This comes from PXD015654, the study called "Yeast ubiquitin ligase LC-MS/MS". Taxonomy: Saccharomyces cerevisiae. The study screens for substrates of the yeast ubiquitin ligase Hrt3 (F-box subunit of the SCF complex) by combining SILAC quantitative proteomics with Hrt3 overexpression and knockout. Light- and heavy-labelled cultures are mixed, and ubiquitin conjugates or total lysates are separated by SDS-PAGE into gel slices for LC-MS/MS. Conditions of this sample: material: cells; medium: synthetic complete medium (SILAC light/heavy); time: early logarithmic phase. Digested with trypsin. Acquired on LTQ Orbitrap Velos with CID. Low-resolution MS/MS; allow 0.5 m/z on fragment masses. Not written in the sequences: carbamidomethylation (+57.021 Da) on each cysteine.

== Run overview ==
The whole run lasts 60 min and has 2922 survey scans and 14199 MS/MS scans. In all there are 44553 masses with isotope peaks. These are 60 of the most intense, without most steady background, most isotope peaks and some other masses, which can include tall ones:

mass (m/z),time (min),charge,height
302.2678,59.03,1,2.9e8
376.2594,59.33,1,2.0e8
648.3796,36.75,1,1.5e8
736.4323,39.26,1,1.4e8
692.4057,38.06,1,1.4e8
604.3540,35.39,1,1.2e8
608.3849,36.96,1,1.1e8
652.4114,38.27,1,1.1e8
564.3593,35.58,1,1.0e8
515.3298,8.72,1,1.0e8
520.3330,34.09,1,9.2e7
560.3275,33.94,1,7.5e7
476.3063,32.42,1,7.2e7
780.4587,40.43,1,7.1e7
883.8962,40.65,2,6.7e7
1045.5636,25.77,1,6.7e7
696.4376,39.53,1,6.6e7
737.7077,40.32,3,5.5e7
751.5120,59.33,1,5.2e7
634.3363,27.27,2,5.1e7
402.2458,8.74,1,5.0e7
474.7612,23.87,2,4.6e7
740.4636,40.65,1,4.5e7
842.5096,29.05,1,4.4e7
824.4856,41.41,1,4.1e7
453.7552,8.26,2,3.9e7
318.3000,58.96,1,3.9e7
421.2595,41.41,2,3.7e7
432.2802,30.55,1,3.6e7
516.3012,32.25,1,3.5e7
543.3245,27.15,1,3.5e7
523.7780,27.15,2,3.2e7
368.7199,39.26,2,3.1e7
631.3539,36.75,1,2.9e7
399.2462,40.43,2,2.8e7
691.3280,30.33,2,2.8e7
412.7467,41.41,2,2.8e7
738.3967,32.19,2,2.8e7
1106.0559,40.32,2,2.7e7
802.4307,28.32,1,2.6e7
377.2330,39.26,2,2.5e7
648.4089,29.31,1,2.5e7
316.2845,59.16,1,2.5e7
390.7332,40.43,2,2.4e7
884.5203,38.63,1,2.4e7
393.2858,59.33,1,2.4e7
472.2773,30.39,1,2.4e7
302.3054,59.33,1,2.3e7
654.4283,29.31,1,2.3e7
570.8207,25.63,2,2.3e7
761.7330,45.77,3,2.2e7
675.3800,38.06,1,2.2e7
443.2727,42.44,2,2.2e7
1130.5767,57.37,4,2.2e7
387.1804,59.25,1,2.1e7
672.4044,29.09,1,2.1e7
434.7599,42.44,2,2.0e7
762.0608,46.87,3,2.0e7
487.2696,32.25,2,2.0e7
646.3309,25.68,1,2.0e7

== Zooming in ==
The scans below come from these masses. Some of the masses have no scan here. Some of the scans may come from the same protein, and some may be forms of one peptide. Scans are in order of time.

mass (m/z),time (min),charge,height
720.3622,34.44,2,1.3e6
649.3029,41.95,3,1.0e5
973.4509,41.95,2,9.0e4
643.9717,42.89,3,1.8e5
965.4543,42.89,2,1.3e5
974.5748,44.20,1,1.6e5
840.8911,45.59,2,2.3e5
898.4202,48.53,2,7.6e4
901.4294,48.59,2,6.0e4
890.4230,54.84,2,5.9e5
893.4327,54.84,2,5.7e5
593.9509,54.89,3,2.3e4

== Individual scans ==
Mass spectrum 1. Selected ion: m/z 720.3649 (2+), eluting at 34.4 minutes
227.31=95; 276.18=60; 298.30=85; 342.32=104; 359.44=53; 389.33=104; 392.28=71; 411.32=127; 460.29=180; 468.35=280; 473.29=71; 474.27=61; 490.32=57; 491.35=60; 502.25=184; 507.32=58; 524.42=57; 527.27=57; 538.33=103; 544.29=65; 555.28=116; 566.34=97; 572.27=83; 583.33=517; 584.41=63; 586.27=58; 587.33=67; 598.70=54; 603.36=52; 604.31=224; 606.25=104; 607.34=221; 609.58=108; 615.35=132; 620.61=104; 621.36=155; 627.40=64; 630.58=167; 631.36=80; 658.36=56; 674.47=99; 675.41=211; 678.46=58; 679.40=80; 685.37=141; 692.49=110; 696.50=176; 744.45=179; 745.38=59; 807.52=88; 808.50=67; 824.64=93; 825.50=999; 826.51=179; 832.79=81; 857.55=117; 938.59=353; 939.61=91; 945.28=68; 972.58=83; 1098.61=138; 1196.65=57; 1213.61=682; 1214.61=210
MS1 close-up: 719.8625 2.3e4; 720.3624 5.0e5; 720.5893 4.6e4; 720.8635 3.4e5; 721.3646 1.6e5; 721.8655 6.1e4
Ion assignments:
825.50: y7
1213.61: y10
583.33: y5
938.59: y8
468.35: y4
607.34: y10++
1214.61: y10 iso1
502.25: b4
826.51: y7 iso1
744.45: b6
696.50: y6
1098.61: y9
615.35: b5
857.55: b7
342.32: b3
566.34: y5-NH3
227.31: b2
939.61: y8 iso1
807.52: y7-H2O
972.58: b8
679.40: y6-NH3
587.33: a5
584.41: y5 iso1
745.38: b6 iso1
678.46: y6-H2O
1196.65: y10-NH3
Best candidate: IIDCIELDNNSK(+6.02) [90%]
Protein: Pleckstrin homology domain protein OPY1 (OPY1, P38271)

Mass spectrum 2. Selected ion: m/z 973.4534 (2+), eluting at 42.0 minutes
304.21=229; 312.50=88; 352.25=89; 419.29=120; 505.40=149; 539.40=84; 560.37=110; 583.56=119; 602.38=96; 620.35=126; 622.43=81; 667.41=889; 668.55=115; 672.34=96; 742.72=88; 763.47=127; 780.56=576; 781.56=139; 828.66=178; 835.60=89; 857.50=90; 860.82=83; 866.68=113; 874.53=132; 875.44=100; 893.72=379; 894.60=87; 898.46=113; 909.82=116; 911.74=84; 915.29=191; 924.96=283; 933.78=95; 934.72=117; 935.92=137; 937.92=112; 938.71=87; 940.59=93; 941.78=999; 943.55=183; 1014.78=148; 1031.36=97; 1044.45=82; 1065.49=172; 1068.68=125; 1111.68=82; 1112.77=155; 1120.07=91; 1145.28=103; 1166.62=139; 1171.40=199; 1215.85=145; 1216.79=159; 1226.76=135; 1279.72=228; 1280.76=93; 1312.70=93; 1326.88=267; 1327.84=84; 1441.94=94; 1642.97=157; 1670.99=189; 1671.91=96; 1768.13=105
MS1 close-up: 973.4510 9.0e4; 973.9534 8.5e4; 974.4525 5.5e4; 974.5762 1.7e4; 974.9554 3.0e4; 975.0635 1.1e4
Ion assignments:
667.41: y5
780.56: y6
893.72: y7
1326.88: y11
304.21: y2
1279.72: b11
1670.99: y14
1642.97: b14
505.40: b4
1166.62: b10
781.56: y6 iso1
763.47: y6-NH3
620.35: b5
419.29: y3
668.55: y5 iso1
602.38: b5-H2O
1671.91: y14 iso1
1441.94: y12
1280.76: b11 iso1
835.60: b7
894.60: y7 iso1
1327.84: y11 iso1
1111.68: y9
Best candidate: M(+15.99)KNDDTNFALITFDER [99%]
Protein: Pleckstrin homology domain protein OPY1 (OPY1, P38271)

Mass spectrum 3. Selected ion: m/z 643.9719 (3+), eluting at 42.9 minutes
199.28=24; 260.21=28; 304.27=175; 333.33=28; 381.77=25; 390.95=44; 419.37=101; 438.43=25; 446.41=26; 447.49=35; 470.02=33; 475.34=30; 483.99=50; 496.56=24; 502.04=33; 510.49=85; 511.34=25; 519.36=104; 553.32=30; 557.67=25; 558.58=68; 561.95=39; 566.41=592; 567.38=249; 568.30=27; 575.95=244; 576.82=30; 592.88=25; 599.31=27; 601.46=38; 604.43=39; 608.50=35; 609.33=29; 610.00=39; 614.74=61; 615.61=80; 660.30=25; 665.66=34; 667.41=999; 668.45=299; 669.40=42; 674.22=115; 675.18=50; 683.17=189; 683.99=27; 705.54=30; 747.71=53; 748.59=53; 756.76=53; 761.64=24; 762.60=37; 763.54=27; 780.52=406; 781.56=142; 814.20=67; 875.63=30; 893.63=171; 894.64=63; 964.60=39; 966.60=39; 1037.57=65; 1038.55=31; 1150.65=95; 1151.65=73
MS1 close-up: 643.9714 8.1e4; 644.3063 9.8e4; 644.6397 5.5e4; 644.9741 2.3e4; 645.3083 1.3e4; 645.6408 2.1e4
Relative to scan 2, the neutral mass is about 16.00 Da lighter. The peaks in common include that scan's y2, y3, y5, y6 and y7. Shifted by that mass: scan 2's b10 to 1150.65.
Ion assignments:
667.41: y5
566.41: y4
780.52: y6
668.45: y5 iso1
567.38: y4 iso1
575.95: b10++
683.17: b12++
304.27: y2
893.63: y7
781.56: y6 iso1
674.22: b12-H2O++
519.36: b9++
419.37: y3
1150.65: b10
510.49: b9-H2O++
1151.65: b10 iso1
814.20: b14++
1037.57: b9
894.64: y7 iso1
483.99: b8++
964.60: y8
966.60: b8
1038.55: b9 iso1
705.54: b6
875.63: y7-H2O
260.21: b2
Best candidate: MKNDDTNFALITFDER [99%]
Protein: Pleckstrin homology domain protein OPY1 (OPY1, P38271)

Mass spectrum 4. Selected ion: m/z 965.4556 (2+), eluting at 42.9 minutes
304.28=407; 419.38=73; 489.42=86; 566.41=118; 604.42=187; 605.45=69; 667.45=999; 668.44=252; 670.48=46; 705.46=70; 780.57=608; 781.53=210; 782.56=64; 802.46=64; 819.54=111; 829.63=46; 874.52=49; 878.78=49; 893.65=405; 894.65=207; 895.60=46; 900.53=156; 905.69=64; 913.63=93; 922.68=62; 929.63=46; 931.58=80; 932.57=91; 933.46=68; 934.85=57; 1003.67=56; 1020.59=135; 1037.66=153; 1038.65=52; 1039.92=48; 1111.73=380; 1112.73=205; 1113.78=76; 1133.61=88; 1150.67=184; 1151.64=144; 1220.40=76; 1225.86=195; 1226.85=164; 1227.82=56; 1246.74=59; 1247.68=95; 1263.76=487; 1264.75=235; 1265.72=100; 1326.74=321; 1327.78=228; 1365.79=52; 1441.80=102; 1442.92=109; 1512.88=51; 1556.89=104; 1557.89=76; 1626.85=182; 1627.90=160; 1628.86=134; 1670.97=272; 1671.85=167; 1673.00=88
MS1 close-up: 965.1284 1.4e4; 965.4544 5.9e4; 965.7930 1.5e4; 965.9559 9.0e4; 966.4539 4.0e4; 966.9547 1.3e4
Same neutral mass as scan 3, at another charge and at about the same time. The peaks in common include scan 3's b9, b10, y2, y3, y4, y5, y6 and y7.
Ion assignments:
667.45: y5
780.57: y6
1263.76: b11
304.28: y2
893.65: y7
1111.73: y9
1326.74: y11
1670.97: y14
668.44: y5 iso1
1264.75: b11 iso1
1327.78: y11 iso1
781.53: y6 iso1
894.65: y7 iso1
1112.73: y9 iso1
1225.86: y10
604.42: b5
1150.67: b10
1626.85: b14
1671.85: y14 iso1
1226.85: y10 iso1
1627.90: b14 iso1
1037.66: b9
1151.64: b10 iso1
1020.59: b9-NH3
566.41: y4
819.54: b7
1442.92: y12 iso1
1556.89: y13
1441.80: y12
1133.61: b10-NH3
489.42: b4
1557.89: y13 iso1
419.38: y3
705.46: b6
605.45: b5 iso1
802.46: b7-NH3
1246.74: b11-NH3
1038.65: b9 iso1
Best candidate: MKNDDTNFALITFDER [99%]
Protein: Pleckstrin homology domain protein OPY1 (OPY1, P38271)

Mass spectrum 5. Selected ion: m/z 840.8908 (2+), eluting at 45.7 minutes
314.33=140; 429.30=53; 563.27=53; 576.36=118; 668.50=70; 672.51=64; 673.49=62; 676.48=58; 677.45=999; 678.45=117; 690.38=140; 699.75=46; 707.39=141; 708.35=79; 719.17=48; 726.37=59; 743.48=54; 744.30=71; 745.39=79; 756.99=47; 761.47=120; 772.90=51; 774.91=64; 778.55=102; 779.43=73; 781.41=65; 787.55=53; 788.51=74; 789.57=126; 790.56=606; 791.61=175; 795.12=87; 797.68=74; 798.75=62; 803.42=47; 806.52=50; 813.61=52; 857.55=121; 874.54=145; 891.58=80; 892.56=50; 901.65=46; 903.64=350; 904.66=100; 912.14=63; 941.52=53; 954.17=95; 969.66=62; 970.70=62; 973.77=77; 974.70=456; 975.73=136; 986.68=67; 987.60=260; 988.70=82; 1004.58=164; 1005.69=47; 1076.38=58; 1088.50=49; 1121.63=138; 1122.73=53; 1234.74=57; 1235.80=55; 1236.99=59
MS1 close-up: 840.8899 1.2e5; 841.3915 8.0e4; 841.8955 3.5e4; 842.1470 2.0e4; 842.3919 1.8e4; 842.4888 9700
Ion assignments:
677.45: y5
790.56: y6
974.70: y8
903.64: y7
987.60: b9-NH3
791.61: y6 iso1
1004.58: b9
874.54: b8-NH3
707.39: b6
314.33: y2
690.38: b6-NH3
1121.63: y9
975.73: y8 iso1
761.47: b7-NH3
576.36: y4
678.45: y5 iso1
778.55: b7
904.66: y7 iso1
988.70: b9-NH3 iso1
891.58: b8
708.35: b6 iso1
986.68: b9-H2O
1234.74: b11-H2O
1122.73: y9 iso1
892.56: b8 iso1
1005.69: b9 iso1
Best candidate: NDDTNFALITFDER(+10.01) [99%]
Protein: Pleckstrin homology domain protein OPY1 (OPY1, P38271)

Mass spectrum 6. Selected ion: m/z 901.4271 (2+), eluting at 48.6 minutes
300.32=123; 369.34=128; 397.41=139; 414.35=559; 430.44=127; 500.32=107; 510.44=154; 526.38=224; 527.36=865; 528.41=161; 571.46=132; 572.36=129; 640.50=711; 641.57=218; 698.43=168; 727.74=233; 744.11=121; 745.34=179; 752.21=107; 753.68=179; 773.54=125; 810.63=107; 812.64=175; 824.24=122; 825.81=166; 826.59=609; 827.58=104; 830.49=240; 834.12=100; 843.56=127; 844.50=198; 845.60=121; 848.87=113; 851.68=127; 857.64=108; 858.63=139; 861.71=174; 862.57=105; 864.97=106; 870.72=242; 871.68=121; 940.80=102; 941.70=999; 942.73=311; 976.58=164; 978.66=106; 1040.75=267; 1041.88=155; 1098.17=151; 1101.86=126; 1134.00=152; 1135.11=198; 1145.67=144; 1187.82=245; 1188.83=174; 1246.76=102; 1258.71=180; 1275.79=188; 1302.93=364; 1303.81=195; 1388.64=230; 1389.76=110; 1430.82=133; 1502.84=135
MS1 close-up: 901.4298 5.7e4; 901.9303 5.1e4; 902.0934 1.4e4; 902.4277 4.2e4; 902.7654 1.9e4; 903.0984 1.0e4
Ion assignments:
941.70: y7
527.36: y4
640.50: y5
826.59: y6
414.35: y3
1302.93: y10
942.73: y7 iso1
1040.75: y8
1187.82: y9
1388.64: b12
641.57: y5 iso1
844.50: b8-NH3
1303.81: y10 iso1
1275.79: b11
1258.71: b11-NH3
745.34: b7-NH3
1188.83: y9 iso1
976.58: b9
528.41: y4 iso1
1041.88: y8 iso1
510.44: y4-NH3
397.41: y3-NH3
1502.84: b13
1430.82: y11
843.56: b8-H2O
773.54: y12++
300.32: y2
845.60: b8-NH3 iso1
1389.76: b12 iso1
500.32: b5
827.58: y6 iso1
Best candidate: AANDQDM(+15.99)VDWIINFK(+6.02) [99%]
Protein: Pleckstrin homology domain protein OPY1 (OPY1, P38271)

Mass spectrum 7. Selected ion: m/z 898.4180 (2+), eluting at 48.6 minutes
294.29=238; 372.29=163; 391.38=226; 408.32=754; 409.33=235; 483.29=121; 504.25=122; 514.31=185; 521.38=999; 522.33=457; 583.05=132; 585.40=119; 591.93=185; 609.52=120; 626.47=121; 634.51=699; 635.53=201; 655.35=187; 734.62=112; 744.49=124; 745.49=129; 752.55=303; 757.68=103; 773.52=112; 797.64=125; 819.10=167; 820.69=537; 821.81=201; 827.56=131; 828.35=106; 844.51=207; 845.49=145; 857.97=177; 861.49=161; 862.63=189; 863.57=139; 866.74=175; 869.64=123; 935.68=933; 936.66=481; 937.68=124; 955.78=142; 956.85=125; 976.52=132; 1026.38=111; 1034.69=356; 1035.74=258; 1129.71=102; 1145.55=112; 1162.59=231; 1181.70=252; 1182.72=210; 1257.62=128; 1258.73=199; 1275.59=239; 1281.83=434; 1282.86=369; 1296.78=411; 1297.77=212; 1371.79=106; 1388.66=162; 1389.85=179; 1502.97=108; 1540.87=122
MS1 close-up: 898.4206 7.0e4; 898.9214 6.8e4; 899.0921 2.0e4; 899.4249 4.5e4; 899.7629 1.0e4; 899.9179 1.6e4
Against scan 6, the neutral mass is about 6.02 Da lighter. The peaks in common include that scan's b9, b11 and b12. Shifted by that mass: scan 6's y2 to 294.29, y3 to 408.32, y4 to 521.38, y5 to 634.51, y6 to 820.69.
Ion assignments:
521.38: y4
935.68: y7
408.32: y3
634.51: y5
820.69: y6
936.66: y7 iso1
522.33: y4 iso1
1296.78: y10
1034.69: y8
1035.74: y8 iso1
1181.70: y9
1275.59: b11
294.29: y2
409.33: y3 iso1
1162.59: b10
391.38: y3-NH3
1297.77: y10 iso1
1182.72: y9 iso1
844.51: b8-NH3
635.53: y5 iso1
821.81: y6 iso1
372.29: b4
1388.66: b12
861.49: b8
845.49: b8-NH3 iso1
976.52: b9
827.56: y13++
1257.62: b11-H2O
483.29: b5-NH3
1145.55: b10-NH3
1371.79: b12-NH3
Best candidate: AANDQDM(+15.99)VDWIINFK [99%]
Protein: Pleckstrin homology domain protein OPY1 (OPY1, P38271)

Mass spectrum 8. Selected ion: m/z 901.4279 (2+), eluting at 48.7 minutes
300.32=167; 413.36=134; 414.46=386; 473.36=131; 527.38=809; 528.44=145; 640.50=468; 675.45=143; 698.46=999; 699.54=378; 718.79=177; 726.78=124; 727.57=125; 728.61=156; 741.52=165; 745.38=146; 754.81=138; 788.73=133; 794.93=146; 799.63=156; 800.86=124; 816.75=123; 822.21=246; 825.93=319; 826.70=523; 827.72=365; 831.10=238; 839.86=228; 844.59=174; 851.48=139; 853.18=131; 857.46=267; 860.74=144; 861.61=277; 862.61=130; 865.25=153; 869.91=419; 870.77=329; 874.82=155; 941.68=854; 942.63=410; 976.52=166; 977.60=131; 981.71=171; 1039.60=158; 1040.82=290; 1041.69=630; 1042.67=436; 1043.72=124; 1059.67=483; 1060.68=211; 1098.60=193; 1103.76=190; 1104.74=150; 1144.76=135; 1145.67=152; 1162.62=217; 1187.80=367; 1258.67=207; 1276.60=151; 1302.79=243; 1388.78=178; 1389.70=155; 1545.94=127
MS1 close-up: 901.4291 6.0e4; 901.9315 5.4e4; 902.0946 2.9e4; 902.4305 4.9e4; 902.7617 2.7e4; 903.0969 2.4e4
The same precursor as scan 6 and at about the same time. The peaks in common include scan 6's y3, y4, y5, y6, y7, y8, y9 and y10.
Ion assignments:
941.68: y7
527.38: y4
826.70: y6
640.50: y5
942.63: y7 iso1
414.46: y3
1187.80: y9
1040.82: y8
861.61: b8
1302.79: y10
1162.62: b10
1258.67: b11-NH3
1388.78: b12
844.59: b8-NH3
300.32: y2
976.52: b9
1389.70: b12 iso1
1145.67: b10-NH3
745.38: b7-NH3
528.44: y4 iso1
977.60: b9 iso1
862.61: b8 iso1
1545.94: y12
Best candidate: AANDQDM(+15.99)VDWIINFK(+6.02) [99%]
Protein: Pleckstrin homology domain protein OPY1 (OPY1, P38271)

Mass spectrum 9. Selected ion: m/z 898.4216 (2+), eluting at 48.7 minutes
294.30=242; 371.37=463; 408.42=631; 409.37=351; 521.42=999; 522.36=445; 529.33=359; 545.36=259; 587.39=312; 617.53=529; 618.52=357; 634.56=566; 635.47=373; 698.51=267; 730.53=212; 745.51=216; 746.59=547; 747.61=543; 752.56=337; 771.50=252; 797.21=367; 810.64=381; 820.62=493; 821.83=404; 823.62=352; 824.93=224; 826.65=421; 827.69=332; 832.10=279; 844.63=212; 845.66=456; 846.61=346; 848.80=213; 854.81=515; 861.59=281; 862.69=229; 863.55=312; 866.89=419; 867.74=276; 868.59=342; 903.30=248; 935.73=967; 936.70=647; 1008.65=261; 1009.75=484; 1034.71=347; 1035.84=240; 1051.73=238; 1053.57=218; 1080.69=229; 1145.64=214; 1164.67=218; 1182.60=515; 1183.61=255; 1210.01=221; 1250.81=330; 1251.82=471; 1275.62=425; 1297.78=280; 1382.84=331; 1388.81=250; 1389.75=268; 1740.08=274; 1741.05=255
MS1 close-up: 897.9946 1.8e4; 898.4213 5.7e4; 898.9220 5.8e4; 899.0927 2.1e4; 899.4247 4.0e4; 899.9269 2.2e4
Same precursor as scan 7 and at about the same time. Shared peaks include scan 7's b12, y2, y3, y4, y5, y6, y7 and y8.
Ion assignments:
521.42: y4
935.73: y7
936.70: y7 iso1
408.42: y3
634.56: y5
820.62: y6
522.36: y4 iso1
1275.62: b11
1034.71: y8
587.39: a6
861.59: b8
1389.75: b12 iso1
1388.81: b12
294.30: y2
1035.84: y8 iso1
1164.67: y9-NH3
1145.64: b10-NH3
Best candidate: AANDQDM(+15.99)VDWIINFK [99%]
Protein: Pleckstrin homology domain protein OPY1 (OPY1, P38271)

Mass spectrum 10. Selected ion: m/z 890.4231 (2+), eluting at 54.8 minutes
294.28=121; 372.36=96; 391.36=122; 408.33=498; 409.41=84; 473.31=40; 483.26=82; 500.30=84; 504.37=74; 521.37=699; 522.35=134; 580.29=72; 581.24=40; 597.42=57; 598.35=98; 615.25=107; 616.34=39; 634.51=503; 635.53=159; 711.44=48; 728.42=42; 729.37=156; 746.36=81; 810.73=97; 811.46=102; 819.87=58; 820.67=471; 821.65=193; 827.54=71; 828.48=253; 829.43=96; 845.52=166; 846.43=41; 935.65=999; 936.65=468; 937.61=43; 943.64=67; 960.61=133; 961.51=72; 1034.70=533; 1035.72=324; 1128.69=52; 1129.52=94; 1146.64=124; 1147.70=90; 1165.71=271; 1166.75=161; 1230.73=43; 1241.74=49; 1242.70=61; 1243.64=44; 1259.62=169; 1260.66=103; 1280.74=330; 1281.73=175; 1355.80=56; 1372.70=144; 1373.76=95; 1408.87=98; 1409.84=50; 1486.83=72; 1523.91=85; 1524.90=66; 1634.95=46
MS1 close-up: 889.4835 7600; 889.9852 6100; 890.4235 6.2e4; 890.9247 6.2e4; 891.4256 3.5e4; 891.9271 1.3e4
Compared with scan 7, this peptide measures about 15.99 Da lighter. The peaks in common include that scan's b4, y2, y3, y4, y5, y6, y7 and y8. Moved by the same mass: that scan's b8 to 845.52, b9 to 960.61, b10 to 1146.64, b11 to 1259.62, b12 to 1372.70.
Ion assignments:
935.65: y7
521.37: y4
1034.70: y8
634.51: y5
408.33: y3
820.67: y6
936.65: y7 iso1
1280.74: y10
1035.72: y8 iso1
1165.71: y9
828.48: b8-NH3
821.65: y6 iso1
1281.73: y10 iso1
1259.62: b11
845.52: b8
1166.75: y9 iso1
635.53: y5 iso1
729.37: b7-NH3
1372.70: b12
522.35: y4 iso1
960.61: b9
1146.64: b10
391.36: y3-NH3
294.28: y2
615.25: b6
1260.66: b11 iso1
598.35: b6-NH3
1408.87: y11
829.43: b8-NH3 iso1
372.36: b4
1373.76: b12 iso1
1129.52: b10-NH3
1523.91: y12
500.30: b5
409.41: y3 iso1
483.26: b5-NH3
746.36: b7
504.37: y4-NH3
1486.83: b13
961.51: b9 iso1
827.54: b8-H2O
1524.90: y12 iso1
1242.70: b11-NH3
597.42: b6-H2O
1355.80: b12-NH3
1128.69: b10-H2O
1409.84: y11 iso1
1241.74: b11-H2O
1243.64: b11-NH3 iso1
728.42: b7-H2O
846.43: b8 iso1
616.34: b6 iso1
Best candidate: AANDQDMVDWIINFK [99%]
Protein: Pleckstrin homology domain protein OPY1 (OPY1, P38271)

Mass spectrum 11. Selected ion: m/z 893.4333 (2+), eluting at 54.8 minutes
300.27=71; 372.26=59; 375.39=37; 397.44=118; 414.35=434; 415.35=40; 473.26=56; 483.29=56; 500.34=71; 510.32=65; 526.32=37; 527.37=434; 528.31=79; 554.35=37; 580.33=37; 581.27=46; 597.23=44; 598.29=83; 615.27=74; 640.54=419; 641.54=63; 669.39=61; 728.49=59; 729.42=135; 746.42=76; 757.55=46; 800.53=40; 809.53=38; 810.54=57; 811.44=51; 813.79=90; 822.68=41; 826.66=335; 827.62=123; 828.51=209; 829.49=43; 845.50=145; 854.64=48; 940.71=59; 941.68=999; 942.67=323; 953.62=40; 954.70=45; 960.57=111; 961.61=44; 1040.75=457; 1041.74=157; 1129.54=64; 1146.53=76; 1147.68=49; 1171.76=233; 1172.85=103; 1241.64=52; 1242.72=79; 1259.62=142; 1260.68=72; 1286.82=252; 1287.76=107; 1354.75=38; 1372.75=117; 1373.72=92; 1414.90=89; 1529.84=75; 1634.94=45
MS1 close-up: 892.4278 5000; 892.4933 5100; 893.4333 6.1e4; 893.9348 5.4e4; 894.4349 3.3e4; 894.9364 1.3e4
Relative to scan 10, the neutral mass is about 6.02 Da heavier. Shared peaks include scan 10's b5, b6, b7, b8, b9, b10, b11 and b12. Shifted by that mass: that scan's y2 to 300.27, y3 to 414.35, y4 to 527.37, y5 to 640.54, y6 to 826.66.
Ion assignments:
941.68: y7
1040.75: y8
414.35: y3
527.37: y4
640.54: y5
826.66: y6
942.67: y7 iso1
1286.82: y10
1171.76: y9
828.51: b8-NH3
1041.74: y8 iso1
845.50: b8
1259.62: b11
729.42: b7-NH3
827.62: y6 iso1
397.44: y3-NH3
1372.75: b12
960.57: b9
1287.76: y10 iso1
1172.85: y9 iso1
1373.72: b12 iso1
813.79: y13-H2O++
1414.90: y11
598.29: b6-NH3
1242.72: b11-NH3
528.31: y4 iso1
1146.53: b10
746.42: b7
1529.84: y12
615.27: b6
1260.68: b11 iso1
300.27: y2
500.34: b5
1129.54: b10-NH3
641.54: y5 iso1
728.49: b7-H2O
372.26: b4
483.29: b5-NH3
1241.64: b11-H2O
1147.68: b10 iso1
597.23: b6-H2O
961.61: b9 iso1
829.49: b8-NH3 iso1
822.68: y13++
415.35: y3 iso1
809.53: y6-NH3
1354.75: b12-H2O
Best candidate: AANDQDMVDWIINFK(+6.02) [99%]
Protein: Pleckstrin homology domain protein OPY1 (OPY1, P38271)

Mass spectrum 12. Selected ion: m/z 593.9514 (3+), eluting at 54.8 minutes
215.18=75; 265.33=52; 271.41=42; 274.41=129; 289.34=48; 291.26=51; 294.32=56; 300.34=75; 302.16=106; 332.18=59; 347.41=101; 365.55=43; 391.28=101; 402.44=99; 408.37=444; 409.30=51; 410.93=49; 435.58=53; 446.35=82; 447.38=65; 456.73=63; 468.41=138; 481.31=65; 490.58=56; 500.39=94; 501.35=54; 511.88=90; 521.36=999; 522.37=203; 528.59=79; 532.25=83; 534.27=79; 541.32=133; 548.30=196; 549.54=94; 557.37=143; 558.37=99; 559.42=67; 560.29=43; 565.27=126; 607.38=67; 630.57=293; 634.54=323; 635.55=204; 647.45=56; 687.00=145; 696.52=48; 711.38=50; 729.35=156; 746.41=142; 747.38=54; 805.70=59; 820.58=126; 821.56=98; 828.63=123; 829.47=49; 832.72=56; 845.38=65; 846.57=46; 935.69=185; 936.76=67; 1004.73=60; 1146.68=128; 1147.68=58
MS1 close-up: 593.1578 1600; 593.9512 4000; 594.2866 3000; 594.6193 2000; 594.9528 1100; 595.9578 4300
The same neutral mass as scan 10, in a different charge state and at about the same time. Recurring here: scan 10's b8, b10, y2, y3, y4, y5, y6 and y7.
Ion assignments:
521.36: y4
408.37: y3
634.54: y5
630.57: b11++
522.37: y4 iso1
935.69: y7
729.35: b7-NH3
687.00: b12++
746.41: b7
468.41: y7++
1146.68: b10
820.58: y6
391.28: y3-NH3
500.39: b5
936.76: y7 iso1
845.38: b8
294.32: y2
747.38: b7 iso1
409.30: y3 iso1
410.93: y6++
846.57: b8 iso1
Best candidate: AANDQDMVDWIINFK [99%]
Protein: Pleckstrin homology domain protein OPY1 (OPY1, P38271)

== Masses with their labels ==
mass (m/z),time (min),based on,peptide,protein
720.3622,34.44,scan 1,IIDCIELDNNSK(+6.02),OPY1
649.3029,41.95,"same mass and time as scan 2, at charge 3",M(+15.99)KNDDTNFALITFDER,OPY1
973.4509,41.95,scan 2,M(+15.99)KNDDTNFALITFDER,OPY1
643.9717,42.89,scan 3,MKNDDTNFALITFDER,OPY1
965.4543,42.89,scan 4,MKNDDTNFALITFDER,OPY1
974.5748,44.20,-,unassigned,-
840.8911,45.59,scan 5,NDDTNFALITFDER(+10.01),OPY1
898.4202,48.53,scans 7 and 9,AANDQDM(+15.99)VDWIINFK,OPY1
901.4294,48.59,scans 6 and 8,AANDQDM(+15.99)VDWIINFK(+6.02),OPY1
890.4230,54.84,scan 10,AANDQDMVDWIINFK,OPY1
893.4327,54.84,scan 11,AANDQDMVDWIINFK(+6.02),OPY1
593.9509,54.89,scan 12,AANDQDMVDWIINFK,OPY1

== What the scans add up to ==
- Scans 1, 2, 3, 4, 5, 6, 7, 8, 9, 10, 11 and 12: 4 peptides of Pleckstrin homology domain protein OPY1 (OPY1, P38271). These scans cover residues 268-295 and 300-314 of its 328 residues.